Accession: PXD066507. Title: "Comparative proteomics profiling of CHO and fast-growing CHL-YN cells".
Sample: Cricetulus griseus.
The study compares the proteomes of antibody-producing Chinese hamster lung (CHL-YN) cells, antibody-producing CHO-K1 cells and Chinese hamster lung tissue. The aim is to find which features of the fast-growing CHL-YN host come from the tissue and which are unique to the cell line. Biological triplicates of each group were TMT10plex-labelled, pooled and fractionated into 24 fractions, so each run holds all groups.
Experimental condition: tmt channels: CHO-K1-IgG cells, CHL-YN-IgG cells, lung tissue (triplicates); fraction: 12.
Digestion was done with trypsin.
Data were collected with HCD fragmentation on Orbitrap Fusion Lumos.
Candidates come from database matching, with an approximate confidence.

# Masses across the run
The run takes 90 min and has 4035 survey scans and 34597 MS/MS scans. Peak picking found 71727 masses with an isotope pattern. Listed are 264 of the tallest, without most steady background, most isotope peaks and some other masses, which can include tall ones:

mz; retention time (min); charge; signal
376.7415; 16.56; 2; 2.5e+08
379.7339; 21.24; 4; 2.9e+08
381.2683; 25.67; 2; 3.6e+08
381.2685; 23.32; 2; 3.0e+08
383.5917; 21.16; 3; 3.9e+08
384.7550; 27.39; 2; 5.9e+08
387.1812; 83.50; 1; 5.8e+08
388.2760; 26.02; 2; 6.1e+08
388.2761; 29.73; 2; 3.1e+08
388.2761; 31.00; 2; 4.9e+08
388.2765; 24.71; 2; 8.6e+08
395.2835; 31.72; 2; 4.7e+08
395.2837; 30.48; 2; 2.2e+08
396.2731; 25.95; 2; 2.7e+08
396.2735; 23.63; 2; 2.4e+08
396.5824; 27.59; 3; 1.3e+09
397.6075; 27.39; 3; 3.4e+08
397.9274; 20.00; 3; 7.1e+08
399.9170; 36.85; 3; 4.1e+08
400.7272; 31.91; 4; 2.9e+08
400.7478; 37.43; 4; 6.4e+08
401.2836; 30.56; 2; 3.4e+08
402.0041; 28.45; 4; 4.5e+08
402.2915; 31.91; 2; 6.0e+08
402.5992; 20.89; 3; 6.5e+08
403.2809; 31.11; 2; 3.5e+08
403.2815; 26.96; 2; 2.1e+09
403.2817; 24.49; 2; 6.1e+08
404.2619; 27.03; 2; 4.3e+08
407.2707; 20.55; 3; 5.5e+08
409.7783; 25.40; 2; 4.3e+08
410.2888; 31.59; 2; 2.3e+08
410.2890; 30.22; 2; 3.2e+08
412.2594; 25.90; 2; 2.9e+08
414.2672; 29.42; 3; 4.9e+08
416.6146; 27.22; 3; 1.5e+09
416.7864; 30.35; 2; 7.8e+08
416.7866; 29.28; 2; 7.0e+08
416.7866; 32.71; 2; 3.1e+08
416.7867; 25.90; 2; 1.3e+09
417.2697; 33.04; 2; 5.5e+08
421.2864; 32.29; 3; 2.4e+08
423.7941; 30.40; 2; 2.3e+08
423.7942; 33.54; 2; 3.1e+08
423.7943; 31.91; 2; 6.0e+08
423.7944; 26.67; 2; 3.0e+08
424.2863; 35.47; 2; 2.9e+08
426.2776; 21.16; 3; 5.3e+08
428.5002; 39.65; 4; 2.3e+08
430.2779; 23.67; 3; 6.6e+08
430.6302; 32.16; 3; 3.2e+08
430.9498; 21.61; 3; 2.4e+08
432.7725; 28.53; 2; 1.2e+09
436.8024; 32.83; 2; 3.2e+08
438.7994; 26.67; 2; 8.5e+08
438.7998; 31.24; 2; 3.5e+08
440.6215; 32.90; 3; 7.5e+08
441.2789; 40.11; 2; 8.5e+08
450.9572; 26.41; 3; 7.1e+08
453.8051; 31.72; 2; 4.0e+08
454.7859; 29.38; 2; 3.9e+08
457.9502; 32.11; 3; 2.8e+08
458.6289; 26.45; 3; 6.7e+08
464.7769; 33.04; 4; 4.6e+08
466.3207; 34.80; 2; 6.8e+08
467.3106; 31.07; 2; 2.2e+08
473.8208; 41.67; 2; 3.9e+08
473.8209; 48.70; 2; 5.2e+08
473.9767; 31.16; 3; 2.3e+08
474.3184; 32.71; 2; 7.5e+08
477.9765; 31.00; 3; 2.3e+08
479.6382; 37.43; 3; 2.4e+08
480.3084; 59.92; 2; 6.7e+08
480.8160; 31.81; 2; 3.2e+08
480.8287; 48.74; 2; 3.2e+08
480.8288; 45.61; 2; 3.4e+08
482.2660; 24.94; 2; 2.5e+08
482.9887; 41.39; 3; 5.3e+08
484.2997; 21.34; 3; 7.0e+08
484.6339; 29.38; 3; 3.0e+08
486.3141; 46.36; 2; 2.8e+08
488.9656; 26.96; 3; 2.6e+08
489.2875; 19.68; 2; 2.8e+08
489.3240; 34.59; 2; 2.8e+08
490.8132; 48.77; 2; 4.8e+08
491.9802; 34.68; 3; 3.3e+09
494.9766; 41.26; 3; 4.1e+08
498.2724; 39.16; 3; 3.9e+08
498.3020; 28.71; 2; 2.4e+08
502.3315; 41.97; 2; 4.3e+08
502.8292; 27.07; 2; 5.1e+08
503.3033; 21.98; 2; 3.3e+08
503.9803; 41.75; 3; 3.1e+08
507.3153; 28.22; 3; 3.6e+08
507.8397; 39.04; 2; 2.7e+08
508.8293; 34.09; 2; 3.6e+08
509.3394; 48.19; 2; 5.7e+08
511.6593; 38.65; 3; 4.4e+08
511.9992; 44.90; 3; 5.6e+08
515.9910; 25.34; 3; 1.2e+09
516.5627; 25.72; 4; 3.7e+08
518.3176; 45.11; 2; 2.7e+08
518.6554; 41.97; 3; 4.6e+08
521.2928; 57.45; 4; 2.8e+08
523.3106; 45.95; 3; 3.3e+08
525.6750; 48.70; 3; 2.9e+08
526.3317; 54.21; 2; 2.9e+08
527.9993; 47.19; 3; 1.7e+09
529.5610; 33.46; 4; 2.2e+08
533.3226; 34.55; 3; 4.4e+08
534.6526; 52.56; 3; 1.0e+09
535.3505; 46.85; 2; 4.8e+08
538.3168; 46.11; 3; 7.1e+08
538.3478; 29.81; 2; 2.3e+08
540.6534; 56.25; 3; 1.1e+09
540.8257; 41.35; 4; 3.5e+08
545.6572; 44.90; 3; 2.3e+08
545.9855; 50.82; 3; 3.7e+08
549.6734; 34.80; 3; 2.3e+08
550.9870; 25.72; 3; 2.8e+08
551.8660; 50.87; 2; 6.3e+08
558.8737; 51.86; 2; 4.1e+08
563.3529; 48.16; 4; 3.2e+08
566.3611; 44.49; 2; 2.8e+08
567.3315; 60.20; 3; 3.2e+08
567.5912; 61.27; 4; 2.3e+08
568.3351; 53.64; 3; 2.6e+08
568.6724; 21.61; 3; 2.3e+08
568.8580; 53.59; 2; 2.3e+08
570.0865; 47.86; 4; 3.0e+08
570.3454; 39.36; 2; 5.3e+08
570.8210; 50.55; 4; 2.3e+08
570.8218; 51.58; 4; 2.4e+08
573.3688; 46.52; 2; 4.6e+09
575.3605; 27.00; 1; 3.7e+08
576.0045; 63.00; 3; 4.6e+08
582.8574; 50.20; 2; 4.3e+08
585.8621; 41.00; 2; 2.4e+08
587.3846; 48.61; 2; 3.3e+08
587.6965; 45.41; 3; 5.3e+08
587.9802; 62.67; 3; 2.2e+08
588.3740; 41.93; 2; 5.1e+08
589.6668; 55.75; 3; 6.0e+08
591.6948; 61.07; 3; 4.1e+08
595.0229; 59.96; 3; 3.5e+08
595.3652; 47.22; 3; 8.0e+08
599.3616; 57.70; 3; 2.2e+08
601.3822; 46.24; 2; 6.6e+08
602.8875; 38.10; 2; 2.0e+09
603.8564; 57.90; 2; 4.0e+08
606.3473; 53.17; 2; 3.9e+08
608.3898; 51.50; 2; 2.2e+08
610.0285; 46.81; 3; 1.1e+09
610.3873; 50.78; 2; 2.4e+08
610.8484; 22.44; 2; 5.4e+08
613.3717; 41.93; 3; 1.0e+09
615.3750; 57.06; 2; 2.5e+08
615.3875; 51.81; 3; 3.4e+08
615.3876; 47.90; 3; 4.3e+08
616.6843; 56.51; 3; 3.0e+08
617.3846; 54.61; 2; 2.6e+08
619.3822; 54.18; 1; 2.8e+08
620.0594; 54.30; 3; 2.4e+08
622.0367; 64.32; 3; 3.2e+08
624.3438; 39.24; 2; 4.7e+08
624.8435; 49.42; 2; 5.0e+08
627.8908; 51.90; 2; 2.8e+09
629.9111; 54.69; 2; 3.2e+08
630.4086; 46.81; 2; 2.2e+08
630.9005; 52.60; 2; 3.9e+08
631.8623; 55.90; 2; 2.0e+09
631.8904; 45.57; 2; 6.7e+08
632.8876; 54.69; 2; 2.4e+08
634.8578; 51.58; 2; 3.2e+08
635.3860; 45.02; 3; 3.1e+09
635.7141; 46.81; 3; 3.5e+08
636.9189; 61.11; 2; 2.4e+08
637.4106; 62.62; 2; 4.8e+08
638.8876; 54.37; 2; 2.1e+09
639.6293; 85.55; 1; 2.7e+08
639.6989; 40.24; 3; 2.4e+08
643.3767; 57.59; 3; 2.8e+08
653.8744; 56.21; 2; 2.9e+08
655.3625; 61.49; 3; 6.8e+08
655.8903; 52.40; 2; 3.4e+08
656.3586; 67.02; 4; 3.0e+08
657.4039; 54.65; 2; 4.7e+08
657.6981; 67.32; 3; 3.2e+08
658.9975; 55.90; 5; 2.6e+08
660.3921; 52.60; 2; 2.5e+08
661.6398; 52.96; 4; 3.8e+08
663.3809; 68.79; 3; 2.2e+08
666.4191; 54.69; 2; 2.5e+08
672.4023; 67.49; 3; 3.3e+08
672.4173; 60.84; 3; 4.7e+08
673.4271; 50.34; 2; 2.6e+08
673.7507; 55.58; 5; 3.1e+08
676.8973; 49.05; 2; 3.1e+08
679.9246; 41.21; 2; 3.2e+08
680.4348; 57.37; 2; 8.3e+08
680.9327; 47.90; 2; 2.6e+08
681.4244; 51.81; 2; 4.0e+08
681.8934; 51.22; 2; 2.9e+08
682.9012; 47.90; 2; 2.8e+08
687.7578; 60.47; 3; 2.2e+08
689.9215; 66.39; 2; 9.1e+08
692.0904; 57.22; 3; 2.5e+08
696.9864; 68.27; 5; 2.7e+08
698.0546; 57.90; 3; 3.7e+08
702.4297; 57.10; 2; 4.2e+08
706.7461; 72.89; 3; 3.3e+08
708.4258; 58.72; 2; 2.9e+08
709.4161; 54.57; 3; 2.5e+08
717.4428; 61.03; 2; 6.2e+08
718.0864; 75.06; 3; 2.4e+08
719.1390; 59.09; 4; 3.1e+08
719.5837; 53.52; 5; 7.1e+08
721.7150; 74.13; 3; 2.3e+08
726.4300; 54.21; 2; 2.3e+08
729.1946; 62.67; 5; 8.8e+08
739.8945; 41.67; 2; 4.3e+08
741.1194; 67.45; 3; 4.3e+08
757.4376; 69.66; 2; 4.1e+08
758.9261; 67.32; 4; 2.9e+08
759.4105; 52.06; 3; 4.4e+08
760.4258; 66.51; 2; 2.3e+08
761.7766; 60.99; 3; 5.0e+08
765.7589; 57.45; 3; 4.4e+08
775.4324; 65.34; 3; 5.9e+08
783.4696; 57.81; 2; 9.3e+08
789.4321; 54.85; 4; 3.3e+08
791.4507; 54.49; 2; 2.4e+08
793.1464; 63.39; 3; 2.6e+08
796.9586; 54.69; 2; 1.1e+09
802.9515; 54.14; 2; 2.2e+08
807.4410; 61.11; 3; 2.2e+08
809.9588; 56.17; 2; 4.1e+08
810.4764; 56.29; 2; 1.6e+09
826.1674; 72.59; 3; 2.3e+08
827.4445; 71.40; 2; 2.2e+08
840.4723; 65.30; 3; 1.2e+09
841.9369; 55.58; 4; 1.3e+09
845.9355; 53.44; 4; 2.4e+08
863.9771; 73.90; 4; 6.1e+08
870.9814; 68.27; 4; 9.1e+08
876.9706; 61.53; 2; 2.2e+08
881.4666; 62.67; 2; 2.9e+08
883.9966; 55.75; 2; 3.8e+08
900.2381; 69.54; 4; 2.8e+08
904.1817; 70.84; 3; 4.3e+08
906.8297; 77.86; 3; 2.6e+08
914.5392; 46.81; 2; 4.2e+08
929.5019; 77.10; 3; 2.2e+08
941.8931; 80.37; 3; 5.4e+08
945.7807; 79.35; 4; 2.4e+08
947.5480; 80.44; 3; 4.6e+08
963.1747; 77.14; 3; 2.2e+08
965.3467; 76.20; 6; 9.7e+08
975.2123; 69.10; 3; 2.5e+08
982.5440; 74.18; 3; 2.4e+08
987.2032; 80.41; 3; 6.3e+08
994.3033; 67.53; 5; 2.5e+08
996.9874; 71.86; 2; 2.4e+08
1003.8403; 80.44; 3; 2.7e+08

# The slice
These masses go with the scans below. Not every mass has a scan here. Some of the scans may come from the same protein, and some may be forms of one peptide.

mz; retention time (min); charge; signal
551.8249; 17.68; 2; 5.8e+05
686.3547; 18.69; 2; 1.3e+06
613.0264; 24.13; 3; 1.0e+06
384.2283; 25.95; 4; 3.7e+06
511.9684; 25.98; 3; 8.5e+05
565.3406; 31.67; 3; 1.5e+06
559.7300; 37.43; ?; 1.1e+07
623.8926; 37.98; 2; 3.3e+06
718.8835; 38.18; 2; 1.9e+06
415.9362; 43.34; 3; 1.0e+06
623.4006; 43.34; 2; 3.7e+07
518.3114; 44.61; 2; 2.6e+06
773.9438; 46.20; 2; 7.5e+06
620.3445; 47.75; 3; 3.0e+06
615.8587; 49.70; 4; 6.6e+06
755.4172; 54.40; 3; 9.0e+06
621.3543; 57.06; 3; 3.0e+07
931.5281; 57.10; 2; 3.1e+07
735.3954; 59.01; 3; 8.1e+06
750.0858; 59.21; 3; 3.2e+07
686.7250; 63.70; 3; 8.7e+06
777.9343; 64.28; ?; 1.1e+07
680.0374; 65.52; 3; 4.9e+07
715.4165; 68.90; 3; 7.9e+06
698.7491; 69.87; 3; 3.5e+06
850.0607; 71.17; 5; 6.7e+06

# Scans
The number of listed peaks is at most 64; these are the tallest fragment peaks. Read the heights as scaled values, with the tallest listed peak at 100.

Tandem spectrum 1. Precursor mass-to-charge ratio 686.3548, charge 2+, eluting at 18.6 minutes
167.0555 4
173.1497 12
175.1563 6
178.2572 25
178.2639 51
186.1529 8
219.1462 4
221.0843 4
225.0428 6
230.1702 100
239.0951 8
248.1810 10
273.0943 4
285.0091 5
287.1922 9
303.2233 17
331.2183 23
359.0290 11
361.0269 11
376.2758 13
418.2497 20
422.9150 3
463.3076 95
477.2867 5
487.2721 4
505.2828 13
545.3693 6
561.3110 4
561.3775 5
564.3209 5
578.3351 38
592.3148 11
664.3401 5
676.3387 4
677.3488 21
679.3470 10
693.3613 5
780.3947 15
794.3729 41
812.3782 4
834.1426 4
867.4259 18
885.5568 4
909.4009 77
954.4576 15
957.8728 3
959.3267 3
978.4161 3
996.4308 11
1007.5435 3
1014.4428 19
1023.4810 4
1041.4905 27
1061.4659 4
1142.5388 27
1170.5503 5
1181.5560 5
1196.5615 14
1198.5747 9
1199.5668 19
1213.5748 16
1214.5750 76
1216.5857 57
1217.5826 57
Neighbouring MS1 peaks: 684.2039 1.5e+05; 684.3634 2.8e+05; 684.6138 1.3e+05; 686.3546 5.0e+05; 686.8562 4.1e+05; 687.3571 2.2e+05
Assigned peaks: 376.2758 is y1, 463.3076 is y2, 578.3351 is y3, 693.3613 is y4, 780.3947 is y5, 867.4259 is y6, 954.4576 is y7, 1041.4905 is y8, 331.2183 is b1, 418.2497 is b2, 505.2828 is b3, 592.3148 is b4, 679.3470 is b5, 794.3729 is b6, 909.4009 is b7, 996.4308 is b8, 561.3110 is y3-NH3, 676.3387 is y4-NH3, 1023.4810 is y8-H2O, 487.2721 is b3-H2O, 978.4161 is b8-H2O, 303.2233 is a1, 477.2867 is a3, 564.3209 is a4, 677.3488 is prec-H2O(2+), 230.1702 is cleaved tag
Interpretation: [TMT6plex]-TSSSSDDSK[TMT6plex]
Conf.: very high
Other possibilities: nothing close

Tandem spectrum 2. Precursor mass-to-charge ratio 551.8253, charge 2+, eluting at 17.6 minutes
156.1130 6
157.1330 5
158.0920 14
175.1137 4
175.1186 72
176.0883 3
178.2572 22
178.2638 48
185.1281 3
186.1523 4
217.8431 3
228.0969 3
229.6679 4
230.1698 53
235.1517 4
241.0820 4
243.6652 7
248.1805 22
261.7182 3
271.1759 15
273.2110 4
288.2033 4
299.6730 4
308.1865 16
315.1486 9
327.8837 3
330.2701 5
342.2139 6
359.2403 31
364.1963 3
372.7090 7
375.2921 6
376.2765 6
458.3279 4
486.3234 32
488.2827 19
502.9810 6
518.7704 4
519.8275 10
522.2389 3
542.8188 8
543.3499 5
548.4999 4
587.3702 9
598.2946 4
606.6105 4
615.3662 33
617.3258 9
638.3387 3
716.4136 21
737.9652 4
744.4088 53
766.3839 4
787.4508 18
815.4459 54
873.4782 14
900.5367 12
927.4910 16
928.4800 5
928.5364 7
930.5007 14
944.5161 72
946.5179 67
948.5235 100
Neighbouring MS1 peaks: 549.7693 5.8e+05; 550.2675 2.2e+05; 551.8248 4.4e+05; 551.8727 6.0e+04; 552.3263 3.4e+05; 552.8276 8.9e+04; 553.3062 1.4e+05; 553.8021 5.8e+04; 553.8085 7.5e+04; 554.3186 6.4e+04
Assigned peaks: 175.1186 is y1, 288.2033 is y2, 359.2403 is y3, 488.2827 is y4, 617.3258 is y5, 486.3234 is b2, 615.3662 is b3, 744.4088 is b4, 372.7090 is b4(2+), 815.4459 is b5, 928.5364 is b6, 158.0920 is y1-NH3, 271.1759 is y2-NH3, 342.2139 is y3-NH3, 364.1963 is b4-NH3(2+), 330.2701 is a1, 458.3279 is a2, 587.3702 is a3, 716.4136 is a4, 787.4508 is a5, 900.5367 is a6, 542.8188 is prec-H2O(2+), 230.1698 is cleaved tag
Interpretation: K[TMT6plex]QEEALR
Conf.: low
Other possibilities: nothing close

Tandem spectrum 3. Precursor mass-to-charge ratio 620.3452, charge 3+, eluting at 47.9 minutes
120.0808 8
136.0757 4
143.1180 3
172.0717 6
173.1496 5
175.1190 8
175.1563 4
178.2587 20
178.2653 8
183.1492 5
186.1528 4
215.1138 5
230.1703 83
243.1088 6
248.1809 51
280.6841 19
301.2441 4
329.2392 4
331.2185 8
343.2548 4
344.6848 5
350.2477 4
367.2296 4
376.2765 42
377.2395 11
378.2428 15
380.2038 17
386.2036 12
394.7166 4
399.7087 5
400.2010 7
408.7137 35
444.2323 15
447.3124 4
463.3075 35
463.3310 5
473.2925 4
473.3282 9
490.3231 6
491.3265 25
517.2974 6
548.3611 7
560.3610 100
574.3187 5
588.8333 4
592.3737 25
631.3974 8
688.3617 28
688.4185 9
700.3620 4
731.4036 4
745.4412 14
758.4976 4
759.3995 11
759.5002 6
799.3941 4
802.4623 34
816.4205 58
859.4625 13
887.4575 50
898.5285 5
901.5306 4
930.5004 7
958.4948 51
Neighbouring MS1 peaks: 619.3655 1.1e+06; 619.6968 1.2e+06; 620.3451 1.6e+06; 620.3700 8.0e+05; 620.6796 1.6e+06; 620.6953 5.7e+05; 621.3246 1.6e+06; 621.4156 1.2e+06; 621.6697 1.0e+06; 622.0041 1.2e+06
Assigned peaks: 376.2765 is y1, 463.3075 is y2, 560.3610 is y3, 280.6841 is y3(2+), 631.3974 is y4, 688.4185 is y5, 745.4412 is y6, 802.4623 is y7, 901.5306 is y8, 331.2185 is b1, 517.2974 is b2, 574.3187 is b3, 688.3617 is b4, 759.3995 is b5, 816.4205 is b6, 887.4575 is b7, 958.4948 is b8, 799.3941 is b6-NH3, 731.4036 is a5, 859.4625 is a7, 930.5004 is a8, 172.0717 is internal GN, 243.1088 is internal GNA, 230.1703 is cleaved tag
Interpretation: [TMT6plex]-TWGNAGAAVGGGAPSK[TMT6plex]
Conf.: very high
Other possibilities: nothing close

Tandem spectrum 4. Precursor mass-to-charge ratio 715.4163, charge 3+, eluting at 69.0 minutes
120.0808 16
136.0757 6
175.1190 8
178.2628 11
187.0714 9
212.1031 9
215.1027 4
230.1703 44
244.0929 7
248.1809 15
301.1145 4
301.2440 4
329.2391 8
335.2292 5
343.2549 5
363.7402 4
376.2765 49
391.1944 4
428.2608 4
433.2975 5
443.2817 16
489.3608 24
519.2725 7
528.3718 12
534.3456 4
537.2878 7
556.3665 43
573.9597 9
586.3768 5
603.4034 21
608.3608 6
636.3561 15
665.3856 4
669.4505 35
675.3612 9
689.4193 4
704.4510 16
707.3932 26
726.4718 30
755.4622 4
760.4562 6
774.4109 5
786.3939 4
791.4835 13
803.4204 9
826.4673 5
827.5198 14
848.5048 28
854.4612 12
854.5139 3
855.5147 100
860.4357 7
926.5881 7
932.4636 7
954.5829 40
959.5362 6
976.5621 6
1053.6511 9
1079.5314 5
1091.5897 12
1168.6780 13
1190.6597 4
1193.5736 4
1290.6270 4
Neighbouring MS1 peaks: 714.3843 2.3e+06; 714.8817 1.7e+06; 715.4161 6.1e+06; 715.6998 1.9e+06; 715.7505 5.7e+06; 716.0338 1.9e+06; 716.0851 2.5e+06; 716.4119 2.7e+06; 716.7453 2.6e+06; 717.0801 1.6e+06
Assigned peaks: 376.2765 is y1, 489.3608 is y2, 603.4034 is y3, 704.4510 is y4, 791.4835 is y5, 848.5048 is y6, 976.5621 is y7, 1091.5897 is y8, 1190.6597 is y9, 329.2391 is b1, 443.2817 is b2, 556.3665 is b3, 669.4505 is b4, 726.4718 is b5, 855.5147 is b6, 954.5829 is b7, 1053.6511 is b8, 1168.6780 is b9, 586.3768 is y3-NH3, 959.5362 is y7-NH3, 636.3561 is y10-H2O(2+), 301.2440 is a1, 528.3718 is a3, 827.5198 is a6, 926.5881 is a7, 187.0714 is internal GE, 215.1027 is internal VD, 244.0929 is internal DQ, 301.1145 is internal DQG, 230.1703 is cleaved tag
Interpretation: [TMT6plex]-VNIIGEVVDQGSTNLK[TMT6plex]
Conf.: very high
Other possibilities: nothing close

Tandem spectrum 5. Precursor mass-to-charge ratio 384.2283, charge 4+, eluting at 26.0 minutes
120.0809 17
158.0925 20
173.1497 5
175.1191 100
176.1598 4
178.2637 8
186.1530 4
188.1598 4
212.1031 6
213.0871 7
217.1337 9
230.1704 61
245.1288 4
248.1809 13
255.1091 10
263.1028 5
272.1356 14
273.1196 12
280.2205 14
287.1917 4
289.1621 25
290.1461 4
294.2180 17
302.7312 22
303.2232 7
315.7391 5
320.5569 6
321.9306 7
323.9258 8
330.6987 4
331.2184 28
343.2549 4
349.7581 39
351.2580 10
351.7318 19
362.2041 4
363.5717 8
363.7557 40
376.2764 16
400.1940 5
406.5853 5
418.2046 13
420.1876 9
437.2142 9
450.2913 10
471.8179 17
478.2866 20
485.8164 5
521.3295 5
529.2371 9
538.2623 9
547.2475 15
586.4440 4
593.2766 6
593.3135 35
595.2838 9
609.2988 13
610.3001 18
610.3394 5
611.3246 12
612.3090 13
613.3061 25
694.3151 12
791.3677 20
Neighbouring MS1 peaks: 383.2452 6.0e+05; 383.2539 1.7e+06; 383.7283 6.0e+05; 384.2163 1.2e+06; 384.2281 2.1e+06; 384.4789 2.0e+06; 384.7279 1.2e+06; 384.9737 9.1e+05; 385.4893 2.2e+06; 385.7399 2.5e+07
Assigned peaks: 175.1191 is y1, 289.1621 is y2, 418.2046 is y3, 547.2475 is y4, 694.3151 is y5, 791.3677 is y6, 294.2180 is b1(2+), 158.0925 is y1-NH3, 272.1356 is y2-NH3, 400.1940 is y3-H2O, 529.2371 is y4-H2O, 363.7557 is b2-NH3(2+), 485.8164 is b4-NH3(2+), 120.0809 is imm(F), 230.1704 is cleaved tag
Interpretation: [TMT6plex]-K[TMT6plex]RPFEENR
Conf.: very high
Other possibilities: nothing close

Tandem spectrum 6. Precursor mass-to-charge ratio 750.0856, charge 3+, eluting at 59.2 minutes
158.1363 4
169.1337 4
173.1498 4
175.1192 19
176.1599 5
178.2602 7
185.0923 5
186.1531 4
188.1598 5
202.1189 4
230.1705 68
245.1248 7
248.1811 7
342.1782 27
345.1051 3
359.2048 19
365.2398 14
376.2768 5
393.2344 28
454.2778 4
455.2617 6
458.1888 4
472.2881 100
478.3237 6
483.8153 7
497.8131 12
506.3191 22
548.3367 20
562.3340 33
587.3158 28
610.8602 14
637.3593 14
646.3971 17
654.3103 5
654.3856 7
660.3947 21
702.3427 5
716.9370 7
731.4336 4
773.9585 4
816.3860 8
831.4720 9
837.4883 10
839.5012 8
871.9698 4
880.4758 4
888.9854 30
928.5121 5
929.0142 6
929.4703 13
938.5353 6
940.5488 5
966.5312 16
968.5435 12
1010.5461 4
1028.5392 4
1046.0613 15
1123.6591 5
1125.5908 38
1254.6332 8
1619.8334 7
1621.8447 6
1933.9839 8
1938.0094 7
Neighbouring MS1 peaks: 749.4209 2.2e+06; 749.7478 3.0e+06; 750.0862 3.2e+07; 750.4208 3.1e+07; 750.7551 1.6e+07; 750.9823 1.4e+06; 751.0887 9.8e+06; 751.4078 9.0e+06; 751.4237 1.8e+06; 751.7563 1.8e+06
Assigned peaks: 175.1192 is y1, 359.2048 is y3, 472.2881 is y4, 587.3158 is y5, 702.3427 is y6, 816.3860 is y7, 929.4703 is y8, 1028.5392 is y9, 1125.5908 is y10, 1254.6332 is y11, 871.9698 is y13(2+), 928.5121 is y14(2+), 393.2344 is b1, 506.3191 is b2, 637.3593 is b3, 497.8131 is b4(2+), 1123.6591 is b5, 562.3340 is b5(2+), 610.8602 is b6(2+), 660.3947 is b7(2+), 716.9370 is b8(2+), 773.9585 is b9(2+), 831.4720 is b10(2+), 888.9854 is b11(2+), 245.1248 is y2-NH3, 342.1782 is y3-NH3, 454.2778 is y4-H2O, 455.2617 is y4-NH3, 880.4758 is b11-NH3(2+), 365.2398 is a1, 478.3237 is a2, 185.0923 is internal PS, 345.1051 is internal NDD, 458.1888 is internal LNDD, 654.3103 is internal PVLNDD, 731.4336 is internal LMK[TMT6plex]E, 230.1705 is cleaved tag, 929.0142 is y14(2+) 13C
Interpretation: [TMT6plex]-YLMK[TMT6plex]EPVLNDDLPSR
Conf.: very high
Other possibilities: nothing close

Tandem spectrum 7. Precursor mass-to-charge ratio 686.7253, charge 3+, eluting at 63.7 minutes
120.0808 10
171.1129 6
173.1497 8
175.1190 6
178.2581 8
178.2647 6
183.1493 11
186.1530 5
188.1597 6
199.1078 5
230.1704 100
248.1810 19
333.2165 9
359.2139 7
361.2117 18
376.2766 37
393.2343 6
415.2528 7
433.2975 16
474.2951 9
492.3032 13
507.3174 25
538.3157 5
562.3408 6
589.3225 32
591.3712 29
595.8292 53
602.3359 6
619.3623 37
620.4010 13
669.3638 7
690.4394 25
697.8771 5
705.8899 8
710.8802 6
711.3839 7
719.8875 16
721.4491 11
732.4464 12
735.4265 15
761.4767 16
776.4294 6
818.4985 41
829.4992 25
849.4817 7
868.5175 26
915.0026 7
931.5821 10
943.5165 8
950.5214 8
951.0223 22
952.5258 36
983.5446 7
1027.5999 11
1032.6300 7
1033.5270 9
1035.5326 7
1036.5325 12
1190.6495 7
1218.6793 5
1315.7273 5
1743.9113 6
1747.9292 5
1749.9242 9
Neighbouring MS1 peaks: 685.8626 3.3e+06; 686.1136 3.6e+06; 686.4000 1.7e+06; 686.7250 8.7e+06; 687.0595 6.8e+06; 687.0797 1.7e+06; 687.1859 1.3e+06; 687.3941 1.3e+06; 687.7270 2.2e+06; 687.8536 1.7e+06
Assigned peaks: 376.2766 is y1, 507.3174 is y2, 620.4010 is y3, 721.4491 is y4, 868.5175 is y5, 983.5446 is y6, 735.4265 is y8(2+), 849.4817 is y10(2+), 361.2117 is b1, 474.2951 is b2, 589.3225 is b3, 538.3157 is b5(2+), 1190.6495 is b6, 595.8292 is b6(2+), 669.3638 is b7(2+), 719.8875 is b8(2+), 776.4294 is b9(2+), 710.8802 is b8-H2O(2+), 333.2165 is a1, 602.3359 is internal DK[TMT6plex]E, 120.0808 is imm(F), 230.1704 is cleaved tag, 711.3839 is b8-H2O(2+) 13C
Interpretation: [TMT6plex]-MLDK[TMT6plex]EDFTIMK[TMT6plex]
Conf.: very high
Other possibilities: nothing close

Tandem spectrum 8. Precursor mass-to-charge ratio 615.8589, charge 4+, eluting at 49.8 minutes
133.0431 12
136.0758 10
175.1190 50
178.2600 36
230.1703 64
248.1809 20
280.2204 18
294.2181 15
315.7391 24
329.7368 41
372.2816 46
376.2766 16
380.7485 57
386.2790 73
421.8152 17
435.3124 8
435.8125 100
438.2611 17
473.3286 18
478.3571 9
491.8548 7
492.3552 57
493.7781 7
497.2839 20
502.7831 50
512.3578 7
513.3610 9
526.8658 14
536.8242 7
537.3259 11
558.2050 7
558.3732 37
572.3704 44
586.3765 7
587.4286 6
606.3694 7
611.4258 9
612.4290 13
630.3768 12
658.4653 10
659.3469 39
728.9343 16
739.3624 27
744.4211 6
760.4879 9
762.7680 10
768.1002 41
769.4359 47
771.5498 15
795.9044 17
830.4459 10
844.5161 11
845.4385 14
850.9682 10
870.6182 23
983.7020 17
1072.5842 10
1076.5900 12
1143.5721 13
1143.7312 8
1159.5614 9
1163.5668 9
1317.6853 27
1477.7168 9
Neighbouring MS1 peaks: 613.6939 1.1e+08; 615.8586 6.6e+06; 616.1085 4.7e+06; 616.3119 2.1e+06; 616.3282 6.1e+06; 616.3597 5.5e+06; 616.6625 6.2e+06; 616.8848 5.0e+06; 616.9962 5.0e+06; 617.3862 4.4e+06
Assigned peaks: 175.1190 is y1, 760.4879 is y4, 380.7485 is y4(2+), 438.2611 is y5(2+), 502.7831 is y6(2+), 1317.6853 is y9, 659.3469 is y9(2+), 1477.7168 is y10, 739.3624 is y10(2+), 795.9044 is y11(2+), 845.4385 is y12(2+), 587.4286 is b1, 294.2181 is b1(2+), 658.4653 is b2, 329.7368 is b2(2+), 771.5498 is b3, 386.2790 is b3(2+), 870.6182 is b4, 435.8125 is b4(2+), 983.7020 is b5, 492.3552 is b5(2+), 1143.7312 is b6, 572.3704 is b6(2+), 728.9343 is b9(2+), 850.9682 is b11(2+), 762.7680 is b14(3+), 630.3768 is y3-NH3, 493.7781 is y6-H2O(2+), 558.2050 is internal PTDED, 586.3765 is internal DLK[TMT6plex], 133.0431 is imm(C(cam)), 230.1703 is cleaved tag
Interpretation: [TMT6plex]-K[TMT6plex]AIVIC[Carbamidomethyl]PTDEDLK[TMT6plex]DR
Conf.: very high
Other possibilities: nothing close

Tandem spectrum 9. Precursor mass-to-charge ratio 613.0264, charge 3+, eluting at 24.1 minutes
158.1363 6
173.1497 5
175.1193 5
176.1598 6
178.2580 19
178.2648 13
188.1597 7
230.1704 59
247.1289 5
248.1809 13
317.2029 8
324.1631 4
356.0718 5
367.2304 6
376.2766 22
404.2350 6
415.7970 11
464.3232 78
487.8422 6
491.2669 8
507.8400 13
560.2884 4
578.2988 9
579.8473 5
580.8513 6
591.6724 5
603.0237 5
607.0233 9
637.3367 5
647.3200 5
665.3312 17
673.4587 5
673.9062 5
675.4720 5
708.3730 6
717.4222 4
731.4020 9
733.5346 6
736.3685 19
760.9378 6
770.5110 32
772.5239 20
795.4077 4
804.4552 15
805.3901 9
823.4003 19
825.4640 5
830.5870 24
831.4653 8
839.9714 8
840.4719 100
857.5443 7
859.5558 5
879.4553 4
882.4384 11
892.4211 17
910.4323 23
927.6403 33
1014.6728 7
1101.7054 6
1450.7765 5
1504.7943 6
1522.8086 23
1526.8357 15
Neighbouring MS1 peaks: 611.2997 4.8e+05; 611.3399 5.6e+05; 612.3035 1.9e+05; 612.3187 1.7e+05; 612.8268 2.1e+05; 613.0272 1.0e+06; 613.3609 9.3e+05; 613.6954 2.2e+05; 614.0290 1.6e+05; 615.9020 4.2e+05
Assigned peaks: 376.2766 is y1, 733.5346 is y2, 830.5870 is y3, 415.7970 is y3(2+), 927.6403 is y4, 464.3232 is y4(2+), 1014.6728 is y5, 507.8400 is y5(2+), 1101.7054 is y6, 673.9062 is y9(2+), 717.4222 is y10(2+), 760.9378 is y11(2+), 317.2029 is b1, 404.2350 is b2, 491.2669 is b3, 578.2988 is b4, 665.3312 is b5, 736.3685 is b6, 823.4003 is b7, 910.4323 is b8, 731.4020 is b11(2+), 560.2884 is b4-H2O, 647.3200 is b5-H2O, 805.3901 is b7-H2O, 892.4211 is b8-H2O, 637.3367 is a5, 708.3730 is a6, 795.4077 is a7, 882.4384 is a8, 607.0233 is prec-H2O(3+), 230.1704 is cleaved tag
Interpretation: [TMT6plex]-SSSSSASSPPK[TMT6plex]K[TMT6plex]
Conf.: very high
Other possibilities: nothing close

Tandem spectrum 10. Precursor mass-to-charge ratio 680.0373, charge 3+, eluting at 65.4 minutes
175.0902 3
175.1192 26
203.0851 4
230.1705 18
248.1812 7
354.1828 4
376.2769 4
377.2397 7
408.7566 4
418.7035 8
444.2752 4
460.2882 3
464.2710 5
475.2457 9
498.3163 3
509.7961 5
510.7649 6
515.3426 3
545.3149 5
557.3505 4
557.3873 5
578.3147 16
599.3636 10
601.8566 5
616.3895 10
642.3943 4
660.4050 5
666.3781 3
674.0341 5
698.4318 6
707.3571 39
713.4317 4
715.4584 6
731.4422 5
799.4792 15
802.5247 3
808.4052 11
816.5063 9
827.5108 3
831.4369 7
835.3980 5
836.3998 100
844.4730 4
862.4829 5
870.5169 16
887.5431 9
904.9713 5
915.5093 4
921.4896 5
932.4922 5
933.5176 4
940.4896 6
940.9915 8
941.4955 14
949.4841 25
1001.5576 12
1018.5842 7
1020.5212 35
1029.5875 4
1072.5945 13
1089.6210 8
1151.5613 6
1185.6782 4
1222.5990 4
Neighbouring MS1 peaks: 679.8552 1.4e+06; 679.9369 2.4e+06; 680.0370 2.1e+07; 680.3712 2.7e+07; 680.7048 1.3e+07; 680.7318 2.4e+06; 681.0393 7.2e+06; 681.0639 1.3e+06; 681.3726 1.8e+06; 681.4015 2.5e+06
Assigned peaks: 175.1192 is y1, 515.3426 is y4, 616.3895 is y5, 715.4584 is y6, 816.5063 is y7, 408.7566 is y7(2+), 887.5431 is y8, 444.2752 is y8(2+), 1018.5842 is y9, 509.7961 is y9(2+), 1089.6210 is y10, 545.3149 is y10(2+), 601.8566 is y11(2+), 666.3781 is y12(2+), 831.4369 is y15(2+), 377.2397 is b1, 464.2710 is b2, 578.3147 is b3, 707.3571 is b4, 836.3998 is b5, 949.4841 is b6, 1020.5212 is b7, 1151.5613 is b8, 1222.5990 is b9, 932.4922 is b15(2+), 498.3163 is y4-NH3, 599.3636 is y5-NH3, 698.4318 is y6-NH3, 799.4792 is y7-NH3, 870.5169 is y8-NH3, 1001.5576 is y9-NH3, 1072.5945 is y10-NH3, 1185.6782 is y11-NH3, 808.4052 is a5, 921.4896 is a6, 674.0341 is prec-H2O(3+), 175.0902 is internal AM-CO, 203.0851 is internal AM, 230.1705 is cleaved tag
Interpretation: [TMT6plex]-FSNEEIAMATVTALRR
Conf.: very high
Other possibilities: nothing close

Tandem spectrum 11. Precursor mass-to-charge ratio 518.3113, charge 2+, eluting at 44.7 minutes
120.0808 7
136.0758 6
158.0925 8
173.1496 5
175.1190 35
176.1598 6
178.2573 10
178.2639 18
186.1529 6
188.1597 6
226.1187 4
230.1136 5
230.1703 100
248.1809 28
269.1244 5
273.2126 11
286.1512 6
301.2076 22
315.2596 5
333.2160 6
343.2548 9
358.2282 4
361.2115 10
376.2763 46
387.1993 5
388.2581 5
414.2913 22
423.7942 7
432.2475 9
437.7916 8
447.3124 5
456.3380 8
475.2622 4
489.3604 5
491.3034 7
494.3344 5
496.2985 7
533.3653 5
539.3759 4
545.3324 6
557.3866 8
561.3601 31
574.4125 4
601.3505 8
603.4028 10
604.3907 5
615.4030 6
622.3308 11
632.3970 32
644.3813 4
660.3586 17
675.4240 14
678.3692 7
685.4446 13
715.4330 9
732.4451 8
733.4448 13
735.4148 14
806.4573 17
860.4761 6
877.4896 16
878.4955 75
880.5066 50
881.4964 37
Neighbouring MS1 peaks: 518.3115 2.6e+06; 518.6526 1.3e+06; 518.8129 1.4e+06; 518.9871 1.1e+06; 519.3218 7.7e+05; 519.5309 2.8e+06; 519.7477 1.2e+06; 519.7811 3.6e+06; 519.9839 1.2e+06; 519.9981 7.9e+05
Assigned peaks: 175.1190 is y1, 475.2622 is y4, 622.3308 is y5, 735.4148 is y6, 301.2076 is b1, 414.2913 is b2, 561.3601 is b3, 632.3970 is b4, 733.4448 is b5, 158.0925 is y1-NH3, 286.1512 is y2-NH3, 387.1993 is y3-NH3, 715.4330 is b5-H2O, 273.2126 is a1, 533.3653 is a3, 120.0808 is imm(F), 230.1703 is cleaved tag
Interpretation: [TMT6plex]-AIFATQR
Conf.: very high
Other possibilities: nothing close

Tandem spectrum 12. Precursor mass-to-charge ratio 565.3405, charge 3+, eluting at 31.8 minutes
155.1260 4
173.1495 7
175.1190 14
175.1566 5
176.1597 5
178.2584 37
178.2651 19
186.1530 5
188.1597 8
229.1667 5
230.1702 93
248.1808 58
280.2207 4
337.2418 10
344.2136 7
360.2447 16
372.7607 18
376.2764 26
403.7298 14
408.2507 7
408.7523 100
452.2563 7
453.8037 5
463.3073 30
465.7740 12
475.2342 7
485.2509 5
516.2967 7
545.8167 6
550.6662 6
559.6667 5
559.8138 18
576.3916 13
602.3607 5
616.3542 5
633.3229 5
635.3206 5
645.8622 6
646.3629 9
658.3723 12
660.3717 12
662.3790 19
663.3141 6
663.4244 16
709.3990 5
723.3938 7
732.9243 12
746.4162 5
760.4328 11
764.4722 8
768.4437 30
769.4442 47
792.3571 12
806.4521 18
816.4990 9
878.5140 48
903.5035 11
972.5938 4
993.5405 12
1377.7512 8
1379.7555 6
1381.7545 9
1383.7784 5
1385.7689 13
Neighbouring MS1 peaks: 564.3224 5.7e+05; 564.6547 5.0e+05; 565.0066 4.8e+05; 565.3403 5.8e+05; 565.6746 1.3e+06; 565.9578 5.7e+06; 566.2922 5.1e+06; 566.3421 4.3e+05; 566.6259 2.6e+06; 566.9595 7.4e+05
Assigned peaks: 376.2764 is y1, 463.3073 is y2, 576.3916 is y3, 663.4244 is y4, 764.4722 is y5, 878.5140 is y6, 993.5405 is y7, 344.2136 is b1, 816.4990 is b3, 408.7523 is b3(2+), 465.7740 is b4(2+), 516.2967 is b5(2+), 559.8138 is b6(2+), 616.3542 is b7(2+), 559.6667 is prec-NH3(3+), 230.1702 is cleaved tag
Interpretation: [TMT6plex]-NK[TMT6plex]N[Deamidated]NTSLSK[TMT6plex]
Conf.: very high
Other possibilities: nothing close

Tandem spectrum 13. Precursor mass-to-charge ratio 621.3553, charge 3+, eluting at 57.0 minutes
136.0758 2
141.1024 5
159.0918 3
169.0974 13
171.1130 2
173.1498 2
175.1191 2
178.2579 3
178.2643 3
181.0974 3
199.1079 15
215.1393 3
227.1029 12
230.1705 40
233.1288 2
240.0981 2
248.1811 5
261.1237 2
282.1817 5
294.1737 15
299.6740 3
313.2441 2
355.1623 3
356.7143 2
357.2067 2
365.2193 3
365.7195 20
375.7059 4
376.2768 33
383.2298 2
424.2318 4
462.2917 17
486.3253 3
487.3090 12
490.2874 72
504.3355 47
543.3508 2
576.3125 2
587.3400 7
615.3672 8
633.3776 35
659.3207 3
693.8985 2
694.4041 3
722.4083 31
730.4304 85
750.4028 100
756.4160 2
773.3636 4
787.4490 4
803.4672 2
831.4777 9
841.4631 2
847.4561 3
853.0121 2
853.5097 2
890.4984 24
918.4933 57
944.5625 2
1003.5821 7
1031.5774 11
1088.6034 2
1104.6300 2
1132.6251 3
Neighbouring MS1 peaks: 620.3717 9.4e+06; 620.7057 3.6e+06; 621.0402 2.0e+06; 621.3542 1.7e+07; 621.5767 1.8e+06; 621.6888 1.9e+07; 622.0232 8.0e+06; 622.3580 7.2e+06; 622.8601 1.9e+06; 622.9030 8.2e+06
Assigned peaks: 376.2768 is y1, 504.3355 is y2, 633.3776 is y3, 730.4304 is y4, 365.7195 is y4(2+), 831.4777 is y5, 944.5625 is y6, 490.2874 is b2, 587.3400 is b3, 750.4028 is b4, 847.4561 is b5, 918.4933 is b6, 1031.5774 is b7, 1132.6251 is b8, 486.3253 is y2-H2O, 487.3090 is y2-NH3, 615.3672 is y3-H2O, 356.7143 is y4-H2O(2+), 357.2067 is y4-NH3(2+), 462.2917 is a2, 722.4083 is a4, 890.4984 is a6, 1003.5821 is a7, 1104.6300 is a8, 141.1024 is internal PA-CO, 169.0974 is internal PA, 171.1130 is internal TP-CO, 181.0974 is internal TP-H2O, 199.1079 is internal TP, 215.1393 is internal LT, 227.1029 is internal PE, 233.1288 is internal YP-CO, 261.1237 is internal YP, 282.1817 is internal PAL, 355.1623 is internal PEQ, 383.2298 is internal PALT, 136.0758 is imm(Y), 230.1705 is cleaved tag
Interpretation: [TMT6plex]-PYPYPALTPEQK[TMT6plex]
Conf.: very high
Other possibilities: nothing close

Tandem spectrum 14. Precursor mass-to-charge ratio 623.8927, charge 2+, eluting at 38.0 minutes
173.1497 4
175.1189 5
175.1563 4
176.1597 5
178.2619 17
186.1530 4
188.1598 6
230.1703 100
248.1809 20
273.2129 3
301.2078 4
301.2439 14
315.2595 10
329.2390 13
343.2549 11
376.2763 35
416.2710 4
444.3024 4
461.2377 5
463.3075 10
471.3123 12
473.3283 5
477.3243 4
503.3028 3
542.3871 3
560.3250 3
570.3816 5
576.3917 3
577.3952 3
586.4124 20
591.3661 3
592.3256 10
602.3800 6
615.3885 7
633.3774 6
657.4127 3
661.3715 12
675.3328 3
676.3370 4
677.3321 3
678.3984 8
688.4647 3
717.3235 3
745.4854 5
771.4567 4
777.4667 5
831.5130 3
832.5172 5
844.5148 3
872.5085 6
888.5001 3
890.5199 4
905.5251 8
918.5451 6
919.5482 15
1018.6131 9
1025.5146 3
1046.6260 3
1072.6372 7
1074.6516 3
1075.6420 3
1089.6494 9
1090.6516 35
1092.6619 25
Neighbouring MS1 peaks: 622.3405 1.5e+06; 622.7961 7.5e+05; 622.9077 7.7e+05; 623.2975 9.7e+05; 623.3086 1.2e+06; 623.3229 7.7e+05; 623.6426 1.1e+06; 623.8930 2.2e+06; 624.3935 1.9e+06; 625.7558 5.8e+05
Assigned peaks: 376.2763 is y1, 586.4124 is y3, 831.5130 is y6, 918.5451 is y7, 329.2390 is b1, 416.2710 is b2, 503.3028 is b3, 560.3250 is b4, 661.3715 is b5, 301.2439 is a1, 633.3774 is a5, 230.1703 is cleaved tag
Interpretation: [TMT6plex]-VSSGTPIK[TMT6plex]
Conf.: very high
Other possibilities: nothing close

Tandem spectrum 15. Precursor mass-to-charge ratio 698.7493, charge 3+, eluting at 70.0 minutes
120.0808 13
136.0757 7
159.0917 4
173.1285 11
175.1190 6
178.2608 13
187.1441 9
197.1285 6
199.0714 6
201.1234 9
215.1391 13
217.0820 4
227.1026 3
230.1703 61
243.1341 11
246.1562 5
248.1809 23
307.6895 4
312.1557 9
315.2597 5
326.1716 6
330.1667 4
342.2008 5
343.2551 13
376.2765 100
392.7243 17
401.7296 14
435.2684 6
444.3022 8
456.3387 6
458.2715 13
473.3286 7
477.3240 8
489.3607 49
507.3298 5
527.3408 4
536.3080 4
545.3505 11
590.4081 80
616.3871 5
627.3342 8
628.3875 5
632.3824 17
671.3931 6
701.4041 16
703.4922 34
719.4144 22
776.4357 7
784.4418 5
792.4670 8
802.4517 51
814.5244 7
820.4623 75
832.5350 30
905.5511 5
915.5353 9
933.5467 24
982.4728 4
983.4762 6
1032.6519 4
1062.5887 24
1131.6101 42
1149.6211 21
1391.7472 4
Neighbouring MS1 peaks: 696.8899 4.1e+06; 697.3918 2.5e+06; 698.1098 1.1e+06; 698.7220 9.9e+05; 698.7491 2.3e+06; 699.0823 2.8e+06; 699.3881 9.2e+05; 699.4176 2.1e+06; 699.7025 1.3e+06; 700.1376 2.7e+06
Assigned peaks: 376.2765 is y1, 489.3607 is y2, 590.4081 is y3, 703.4922 is y4, 832.5350 is y5, 1032.6519 is y7, 343.2551 is b1, 444.3022 is b2, 545.3505 is b3, 632.3824 is b4, 719.4144 is b5, 820.4623 is b6, 933.5467 is b7, 1062.5887 is b8, 1149.6211 is b9, 1391.7472 is b11, 814.5244 is y5-H2O, 527.3408 is b3-H2O, 701.4041 is b5-H2O, 802.4517 is b6-H2O, 915.5353 is b7-H2O, 1131.6101 is b9-H2O, 315.2597 is a1, 792.4670 is a6, 905.5511 is a7, 173.1285 is internal SI-CO, 187.1441 is internal TI-CO, 197.1285 is internal TI-H2O, 199.0714 is internal ES-H2O, 201.1234 is internal SI, 215.1391 is internal TI, 217.0820 is internal ES, 243.1341 is internal IE, 312.1557 is internal IES-H2O, 330.1667 is internal IES, 230.1703 is cleaved tag
Interpretation: [TMT6plex]-LTTSSTIESIEITIK[TMT6plex]
Conf.: very high
Other possibilities: nothing close

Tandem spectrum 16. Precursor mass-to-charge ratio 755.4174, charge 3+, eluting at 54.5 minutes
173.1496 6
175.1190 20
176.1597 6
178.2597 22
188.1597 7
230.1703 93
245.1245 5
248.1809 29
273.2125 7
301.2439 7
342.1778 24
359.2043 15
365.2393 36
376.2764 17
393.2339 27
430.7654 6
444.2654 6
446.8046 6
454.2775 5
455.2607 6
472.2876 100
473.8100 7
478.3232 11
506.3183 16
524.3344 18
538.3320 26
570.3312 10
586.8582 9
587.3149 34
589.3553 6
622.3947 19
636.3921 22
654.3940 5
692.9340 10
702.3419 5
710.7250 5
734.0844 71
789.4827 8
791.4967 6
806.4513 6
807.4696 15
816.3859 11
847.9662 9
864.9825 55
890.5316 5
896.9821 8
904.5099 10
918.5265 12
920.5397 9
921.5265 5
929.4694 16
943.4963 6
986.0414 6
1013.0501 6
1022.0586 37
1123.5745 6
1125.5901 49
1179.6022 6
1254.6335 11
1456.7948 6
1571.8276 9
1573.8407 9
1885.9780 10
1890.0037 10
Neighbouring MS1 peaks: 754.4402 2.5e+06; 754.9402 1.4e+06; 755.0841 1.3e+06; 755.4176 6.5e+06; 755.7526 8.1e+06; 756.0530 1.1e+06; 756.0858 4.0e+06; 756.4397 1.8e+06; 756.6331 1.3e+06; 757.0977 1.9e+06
Compared with scan 6, the neutral mass is about 16.00 Da heavier. Recurring here: that scan's y3, y4, y5, y6, y7, y8, y10 and y11. Moved by the same mass, divided by the ion's charge: that scan's b5(2+) to 570.3312, b11(2+) to 896.9821.
Assigned peaks: 175.1190 is y1, 359.2043 is y3, 472.2876 is y4, 587.3149 is y5, 702.3419 is y6, 816.3859 is y7, 929.4694 is y8, 1125.5901 is y10, 1254.6335 is y11, 806.4513 is y12(2+), 393.2339 is b1, 506.3183 is b2, 570.3312 is b5(2+), 896.9821 is b11(2+), 245.1245 is y2-NH3, 342.1778 is y3-NH3, 454.2775 is y4-H2O, 455.2607 is y4-NH3, 589.3553 is b3-CH4SO, 365.2393 is a1, 478.3232 is a2, 734.0844 is prec-CH4SO(3+), 230.1703 is cleaved tag
Interpretation: [TMT6plex]-YLM[Oxidation]K[TMT6plex]EPVLNDDLPSR
Conf.: very high
Other possibilities: nothing close

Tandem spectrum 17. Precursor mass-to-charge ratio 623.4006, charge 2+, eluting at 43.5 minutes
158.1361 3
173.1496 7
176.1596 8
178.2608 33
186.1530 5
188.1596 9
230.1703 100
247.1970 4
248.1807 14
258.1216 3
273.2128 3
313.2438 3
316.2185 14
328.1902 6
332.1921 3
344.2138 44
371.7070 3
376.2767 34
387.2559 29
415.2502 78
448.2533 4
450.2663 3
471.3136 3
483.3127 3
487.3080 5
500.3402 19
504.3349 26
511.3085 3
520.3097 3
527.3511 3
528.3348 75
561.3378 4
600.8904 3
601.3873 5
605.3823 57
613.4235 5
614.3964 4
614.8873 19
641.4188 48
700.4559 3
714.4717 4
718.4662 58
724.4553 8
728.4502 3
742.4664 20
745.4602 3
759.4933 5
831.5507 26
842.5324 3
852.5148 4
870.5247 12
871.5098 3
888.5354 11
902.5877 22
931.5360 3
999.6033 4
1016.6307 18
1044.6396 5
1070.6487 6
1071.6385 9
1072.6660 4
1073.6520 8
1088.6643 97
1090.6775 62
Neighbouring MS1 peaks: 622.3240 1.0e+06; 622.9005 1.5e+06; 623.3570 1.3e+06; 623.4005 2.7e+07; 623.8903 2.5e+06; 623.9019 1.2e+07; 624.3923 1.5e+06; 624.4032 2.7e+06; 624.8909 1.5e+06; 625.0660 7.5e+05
Assigned peaks: 376.2767 is y1, 504.3349 is y2, 605.3823 is y3, 718.4662 is y4, 831.5507 is y5, 902.5877 is y6, 344.2138 is b1, 415.2502 is b2, 528.3348 is b3, 641.4188 is b4, 742.4664 is b5, 870.5247 is b6, 487.3080 is y2-NH3, 700.4559 is y4-H2O, 511.3085 is b3-NH3, 724.4553 is b5-H2O, 852.5148 is b6-H2O, 316.2185 is a1, 387.2559 is a2, 500.3402 is a3, 613.4235 is a4, 714.4717 is a5, 842.5324 is a6, 614.3964 is prec-H2O(2+), 614.8873 is prec-NH3(2+), 230.1703 is cleaved tag
Interpretation: [TMT6plex]-NAILTQK[TMT6plex]
Conf.: very high
Other possibilities: nothing close

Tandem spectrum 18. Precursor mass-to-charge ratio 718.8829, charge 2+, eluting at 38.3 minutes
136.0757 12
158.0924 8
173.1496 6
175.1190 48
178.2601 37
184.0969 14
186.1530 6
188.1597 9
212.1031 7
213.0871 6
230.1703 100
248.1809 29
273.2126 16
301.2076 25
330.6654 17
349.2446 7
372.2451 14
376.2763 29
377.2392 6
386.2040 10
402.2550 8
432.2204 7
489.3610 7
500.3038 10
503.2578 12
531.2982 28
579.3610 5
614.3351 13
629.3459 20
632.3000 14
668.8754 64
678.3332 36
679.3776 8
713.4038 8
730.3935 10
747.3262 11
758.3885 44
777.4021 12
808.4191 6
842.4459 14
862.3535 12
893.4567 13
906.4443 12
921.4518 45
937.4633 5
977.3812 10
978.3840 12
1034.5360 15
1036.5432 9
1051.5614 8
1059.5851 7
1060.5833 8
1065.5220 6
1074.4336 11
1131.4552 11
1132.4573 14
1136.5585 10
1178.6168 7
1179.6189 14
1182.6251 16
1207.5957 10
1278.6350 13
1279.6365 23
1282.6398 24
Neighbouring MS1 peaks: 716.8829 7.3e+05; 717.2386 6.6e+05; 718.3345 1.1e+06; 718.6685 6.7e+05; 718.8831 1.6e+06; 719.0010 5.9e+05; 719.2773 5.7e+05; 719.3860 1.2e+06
Assigned peaks: 175.1190 is y1, 679.3776 is y4, 808.4191 is y5, 937.4633 is y6, 1065.5220 is y7, 1136.5585 is y8, 301.2076 is b1, 372.2451 is b2, 500.3038 is b3, 629.3459 is b4, 758.3885 is b5, 921.4518 is b6, 1034.5360 is b7, 158.0924 is y1-NH3, 386.2040 is y2-NH3, 273.2126 is a1, 730.3935 is a5, 893.4567 is a6, 136.0757 is imm(Y), 230.1703 is cleaved tag
Interpretation: [TMT6plex]-AAQEEYIK[Succinyl]R
Conf.: high
Other possibilities: nothing close

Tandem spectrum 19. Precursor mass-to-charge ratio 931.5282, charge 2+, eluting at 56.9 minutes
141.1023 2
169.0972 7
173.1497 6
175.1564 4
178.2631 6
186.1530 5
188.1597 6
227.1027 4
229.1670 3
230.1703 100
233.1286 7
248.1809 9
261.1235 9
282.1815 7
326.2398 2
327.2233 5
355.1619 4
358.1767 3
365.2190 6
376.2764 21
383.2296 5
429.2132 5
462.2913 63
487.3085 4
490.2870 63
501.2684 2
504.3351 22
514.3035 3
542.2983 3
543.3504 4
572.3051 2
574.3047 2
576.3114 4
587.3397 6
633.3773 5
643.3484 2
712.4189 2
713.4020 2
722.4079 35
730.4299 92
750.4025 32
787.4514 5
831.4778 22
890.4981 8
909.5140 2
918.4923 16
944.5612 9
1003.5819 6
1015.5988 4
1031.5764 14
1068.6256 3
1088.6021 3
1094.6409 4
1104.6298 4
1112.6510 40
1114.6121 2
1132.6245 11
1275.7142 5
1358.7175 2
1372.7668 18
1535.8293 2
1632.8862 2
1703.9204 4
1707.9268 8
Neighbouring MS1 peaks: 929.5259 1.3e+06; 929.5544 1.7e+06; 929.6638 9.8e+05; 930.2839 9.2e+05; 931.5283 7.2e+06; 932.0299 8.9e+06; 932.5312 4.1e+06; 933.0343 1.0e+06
Same neutral mass as scan 13, in a different charge state and at about the same time. The peaks in common include that scan's b7, b8, y1, y2, y3, y4, y5 and y6.
Assigned peaks: 376.2764 is y1, 504.3351 is y2, 633.3773 is y3, 730.4299 is y4, 831.4778 is y5, 944.5612 is y6, 1015.5988 is y7, 1112.6510 is y8, 1275.7142 is y9, 1372.7668 is y10, 1535.8293 is y11, 327.2233 is b1, 490.2870 is b2, 587.3397 is b3, 750.4025 is b4, 918.4923 is b6, 1031.5764 is b7, 1132.6245 is b8, 1358.7175 is b10, 487.3085 is y2-NH3, 712.4189 is y4-H2O, 713.4020 is y4-NH3, 1094.6409 is y8-H2O, 1114.6121 is b8-H2O, 462.2913 is a2, 722.4079 is a4, 890.4981 is a6, 1003.5819 is a7, 1104.6298 is a8, 141.1023 is internal PA-CO, 169.0972 is internal PA, 227.1027 is internal PE, 233.1286 is internal YP-CO, 261.1235 is internal YP, 282.1815 is internal PAL, 355.1619 is internal PEQ, 358.1767 is internal PYP, 383.2296 is internal PALT, 429.2132 is internal PYPA, 542.2983 is internal PYPAL, 643.3484 is internal PYPALT, 230.1703 is cleaved tag
Interpretation: [TMT6plex]-PYPYPALTPEQK[TMT6plex]
Conf.: very high
Other possibilities: nothing close

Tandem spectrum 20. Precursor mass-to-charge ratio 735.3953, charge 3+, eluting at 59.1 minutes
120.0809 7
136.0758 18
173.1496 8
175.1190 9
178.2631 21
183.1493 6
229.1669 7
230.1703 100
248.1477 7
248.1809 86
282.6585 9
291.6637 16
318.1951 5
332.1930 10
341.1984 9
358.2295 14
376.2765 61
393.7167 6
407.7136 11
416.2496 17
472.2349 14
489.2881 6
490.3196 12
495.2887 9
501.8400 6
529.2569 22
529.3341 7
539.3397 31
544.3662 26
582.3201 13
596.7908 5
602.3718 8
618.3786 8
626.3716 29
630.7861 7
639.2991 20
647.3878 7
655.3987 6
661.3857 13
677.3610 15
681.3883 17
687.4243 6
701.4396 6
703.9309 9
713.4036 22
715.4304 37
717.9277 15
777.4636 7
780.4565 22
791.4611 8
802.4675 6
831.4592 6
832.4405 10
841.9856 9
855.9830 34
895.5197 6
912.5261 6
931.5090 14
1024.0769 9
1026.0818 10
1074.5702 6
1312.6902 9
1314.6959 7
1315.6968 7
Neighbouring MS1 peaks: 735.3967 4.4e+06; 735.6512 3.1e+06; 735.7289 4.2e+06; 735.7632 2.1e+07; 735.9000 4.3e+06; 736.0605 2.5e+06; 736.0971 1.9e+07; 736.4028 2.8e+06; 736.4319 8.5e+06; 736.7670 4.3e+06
Assigned peaks: 376.2765 is y1, 490.3196 is y2, 618.3786 is y3, 715.4304 is y4, 416.2496 is b1, 677.3610 is b3, 407.7136 is b4(2+), 472.2349 is b5(2+), 529.2569 is b6(2+), 639.2991 is b8(2+), 630.7861 is b8-NH3(2+), 120.0809 is imm(F), 136.0758 is imm(Y), 230.1703 is cleaved tag
Interpretation: [TMT6plex]-WFNHENYGLVPQNK[TMT6plex]
Conf.: very high
Other possibilities: nothing close

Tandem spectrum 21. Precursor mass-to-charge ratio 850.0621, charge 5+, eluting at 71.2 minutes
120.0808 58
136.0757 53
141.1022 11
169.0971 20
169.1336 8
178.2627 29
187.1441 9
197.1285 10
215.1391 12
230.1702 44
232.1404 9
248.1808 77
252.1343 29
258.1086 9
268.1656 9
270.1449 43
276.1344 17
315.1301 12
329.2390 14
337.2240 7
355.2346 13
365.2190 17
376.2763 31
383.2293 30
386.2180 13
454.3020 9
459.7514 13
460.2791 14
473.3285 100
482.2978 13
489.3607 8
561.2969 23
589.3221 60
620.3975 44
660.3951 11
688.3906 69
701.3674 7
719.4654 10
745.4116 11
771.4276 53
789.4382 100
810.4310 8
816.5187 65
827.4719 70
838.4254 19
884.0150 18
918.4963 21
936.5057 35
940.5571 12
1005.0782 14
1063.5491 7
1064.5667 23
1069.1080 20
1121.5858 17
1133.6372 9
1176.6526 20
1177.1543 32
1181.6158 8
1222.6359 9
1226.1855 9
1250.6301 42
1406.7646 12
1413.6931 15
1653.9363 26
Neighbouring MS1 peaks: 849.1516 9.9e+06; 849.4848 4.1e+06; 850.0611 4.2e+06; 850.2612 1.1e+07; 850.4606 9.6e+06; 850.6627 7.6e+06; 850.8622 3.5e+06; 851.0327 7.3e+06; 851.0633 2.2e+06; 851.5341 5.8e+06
Assigned peaks: -
Interpretation: unassigned

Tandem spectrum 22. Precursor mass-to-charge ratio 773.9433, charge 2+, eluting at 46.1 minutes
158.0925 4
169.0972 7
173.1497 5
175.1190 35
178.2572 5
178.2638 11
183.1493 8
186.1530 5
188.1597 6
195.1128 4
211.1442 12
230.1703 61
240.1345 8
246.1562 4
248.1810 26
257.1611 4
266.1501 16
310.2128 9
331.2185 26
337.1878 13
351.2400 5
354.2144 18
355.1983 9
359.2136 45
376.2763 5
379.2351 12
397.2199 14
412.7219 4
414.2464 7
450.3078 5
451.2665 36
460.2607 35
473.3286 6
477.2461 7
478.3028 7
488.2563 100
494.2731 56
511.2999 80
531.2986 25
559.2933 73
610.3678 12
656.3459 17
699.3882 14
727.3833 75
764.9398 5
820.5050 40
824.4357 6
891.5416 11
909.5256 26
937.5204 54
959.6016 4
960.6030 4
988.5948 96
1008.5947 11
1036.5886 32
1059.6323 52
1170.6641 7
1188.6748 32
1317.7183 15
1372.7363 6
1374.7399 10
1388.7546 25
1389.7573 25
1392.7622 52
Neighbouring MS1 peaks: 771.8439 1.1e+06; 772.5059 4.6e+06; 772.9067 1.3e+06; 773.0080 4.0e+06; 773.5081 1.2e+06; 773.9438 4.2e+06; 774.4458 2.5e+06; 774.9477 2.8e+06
Assigned peaks: 175.1190 is y1, 246.1562 is y2, 414.2464 is y4, 511.2999 is y5, 610.3678 is y6, 820.5050 is y8, 891.5416 is y9, 988.5948 is y10, 1059.6323 is y11, 1188.6748 is y12, 359.2136 is b1, 488.2563 is b2, 559.2933 is b3, 656.3459 is b4, 727.3833 is b5, 824.4357 is b6, 937.5204 is b7, 1036.5886 is b8, 158.0925 is y1-NH3, 397.2199 is y4-NH3, 494.2731 is y5-NH3, 1170.6641 is y12-H2O, 331.2185 is a1, 460.2607 is a2, 531.2986 is a3, 699.3882 is a5, 909.5256 is a7, 1008.5947 is a8, 764.9398 is prec-H2O(2+), 169.0972 is internal AP, 183.1493 is internal PL-CO, 195.1128 is internal PP, 211.1442 is internal PL, 240.1345 is internal APA, 266.1501 is internal PAP, 310.2128 is internal PLV, 337.1878 is internal APAP, 379.2351 is internal PAPL, 478.3028 is internal PAPLV, 230.1703 is cleaved tag
Interpretation: [TMT6plex]-EEAPAPLVPPAAR
Conf.: very high
Other possibilities: nothing close

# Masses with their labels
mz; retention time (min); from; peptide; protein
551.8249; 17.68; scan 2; K[TMT6plex]QEEALR (uncertain); Gigyf2, if the peptide is right
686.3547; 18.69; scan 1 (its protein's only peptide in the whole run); [TMT6plex]-TSSSSDDSK[TMT6plex]; Zdhhc5 (rests on one peptide)
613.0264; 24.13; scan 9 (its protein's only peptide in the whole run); [TMT6plex]-SSSSSASSPPK[TMT6plex]K[TMT6plex]; Methyl-CpG-binding protein 2 (A0A8C2MGK3) (rests on one peptide)
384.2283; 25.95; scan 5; [TMT6plex]-K[TMT6plex]RPFEENR; Hnrnpul1
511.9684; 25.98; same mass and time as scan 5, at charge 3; [TMT6plex]-K[TMT6plex]RPFEENR; Hnrnpul1
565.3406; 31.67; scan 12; [TMT6plex]-NK[TMT6plex]N[Deamidated]NTSLSK[TMT6plex]; Gigyf2
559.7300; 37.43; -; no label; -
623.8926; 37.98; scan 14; [TMT6plex]-VSSGTPIK[TMT6plex]; Adducin 3 (A0A8C2M9D6)
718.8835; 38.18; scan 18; [TMT6plex]-AAQEEYIK[Succinyl]R; Aldoa
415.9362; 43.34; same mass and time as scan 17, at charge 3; [TMT6plex]-NAILTQK[TMT6plex]; Fmo2
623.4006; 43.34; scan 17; [TMT6plex]-NAILTQK[TMT6plex]; Fmo2
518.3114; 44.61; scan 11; [TMT6plex]-AIFATQR; Gys1
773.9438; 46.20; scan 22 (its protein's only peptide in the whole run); [TMT6plex]-EEAPAPLVPPAAR; Wdr77 (rests on one peptide)
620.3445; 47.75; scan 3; [TMT6plex]-TWGNAGAAVGGGAPSK[TMT6plex]; Prkar2b
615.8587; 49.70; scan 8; [TMT6plex]-K[TMT6plex]AIVIC[Carbamidomethyl]PTDEDLK[TMT6plex]DR; Hnrnpul1
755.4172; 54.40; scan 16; [TMT6plex]-YLM[Oxidation]K[TMT6plex]EPVLNDDLPSR; Fmo2
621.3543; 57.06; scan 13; [TMT6plex]-PYPYPALTPEQK[TMT6plex]; Aldoa
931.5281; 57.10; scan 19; [TMT6plex]-PYPYPALTPEQK[TMT6plex]; Aldoa
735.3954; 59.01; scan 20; [TMT6plex]-WFNHENYGLVPQNK[TMT6plex]; Fmo2
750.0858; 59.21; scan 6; [TMT6plex]-YLMK[TMT6plex]EPVLNDDLPSR; Fmo2
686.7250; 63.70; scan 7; [TMT6plex]-MLDK[TMT6plex]EDFTIMK[TMT6plex]; Gys1
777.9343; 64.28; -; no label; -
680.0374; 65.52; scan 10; [TMT6plex]-FSNEEIAMATVTALRR; Aldoa
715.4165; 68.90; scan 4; [TMT6plex]-VNIIGEVVDQGSTNLK[TMT6plex]; Adducin 3 (A0A8C2M9D6)
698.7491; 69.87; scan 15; [TMT6plex]-LTTSSTIESIEITIK[TMT6plex]; Adducin 3 (A0A8C2M9D6)
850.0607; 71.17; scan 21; no label; -

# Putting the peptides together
- Scans 4, 14 and 15: 3 peptides of Adducin 3 (LOC100754769, A0A8C2M9D6). These scans cover residues 192-207, 477-484 and 649-663 of its 706 residues.
- Scans 5 and 8: 2 peptides of Heterogeneous nuclear ribonucleoprotein U-like protein 1 isoform X2 (Hnrnpul1, A0A9J7K157). These scans cover residues 198-205 and 553-567 of its 886 residues.
- Scans 6, 16, 17 and 20: 3 peptides of Flavin-containing monooxygenase (Fmo2, A0A3L7HJG5). These scans cover residues 263-291 and 486-492 of its 535 residues.
- Scans 7 and 11: 2 peptides of Glycogen [starch] synthase (Gys1, A0A061I228). These scans cover residues 419-429 and 431-437 of its 738 residues.
- Scans 10, 13, 18 and 19: 3 peptides of Fructose-bisphosphate aldolase (Aldoa, A0A061IB69). These scans cover residues 56-67, 298-313 and 377-385 of its 418 residues.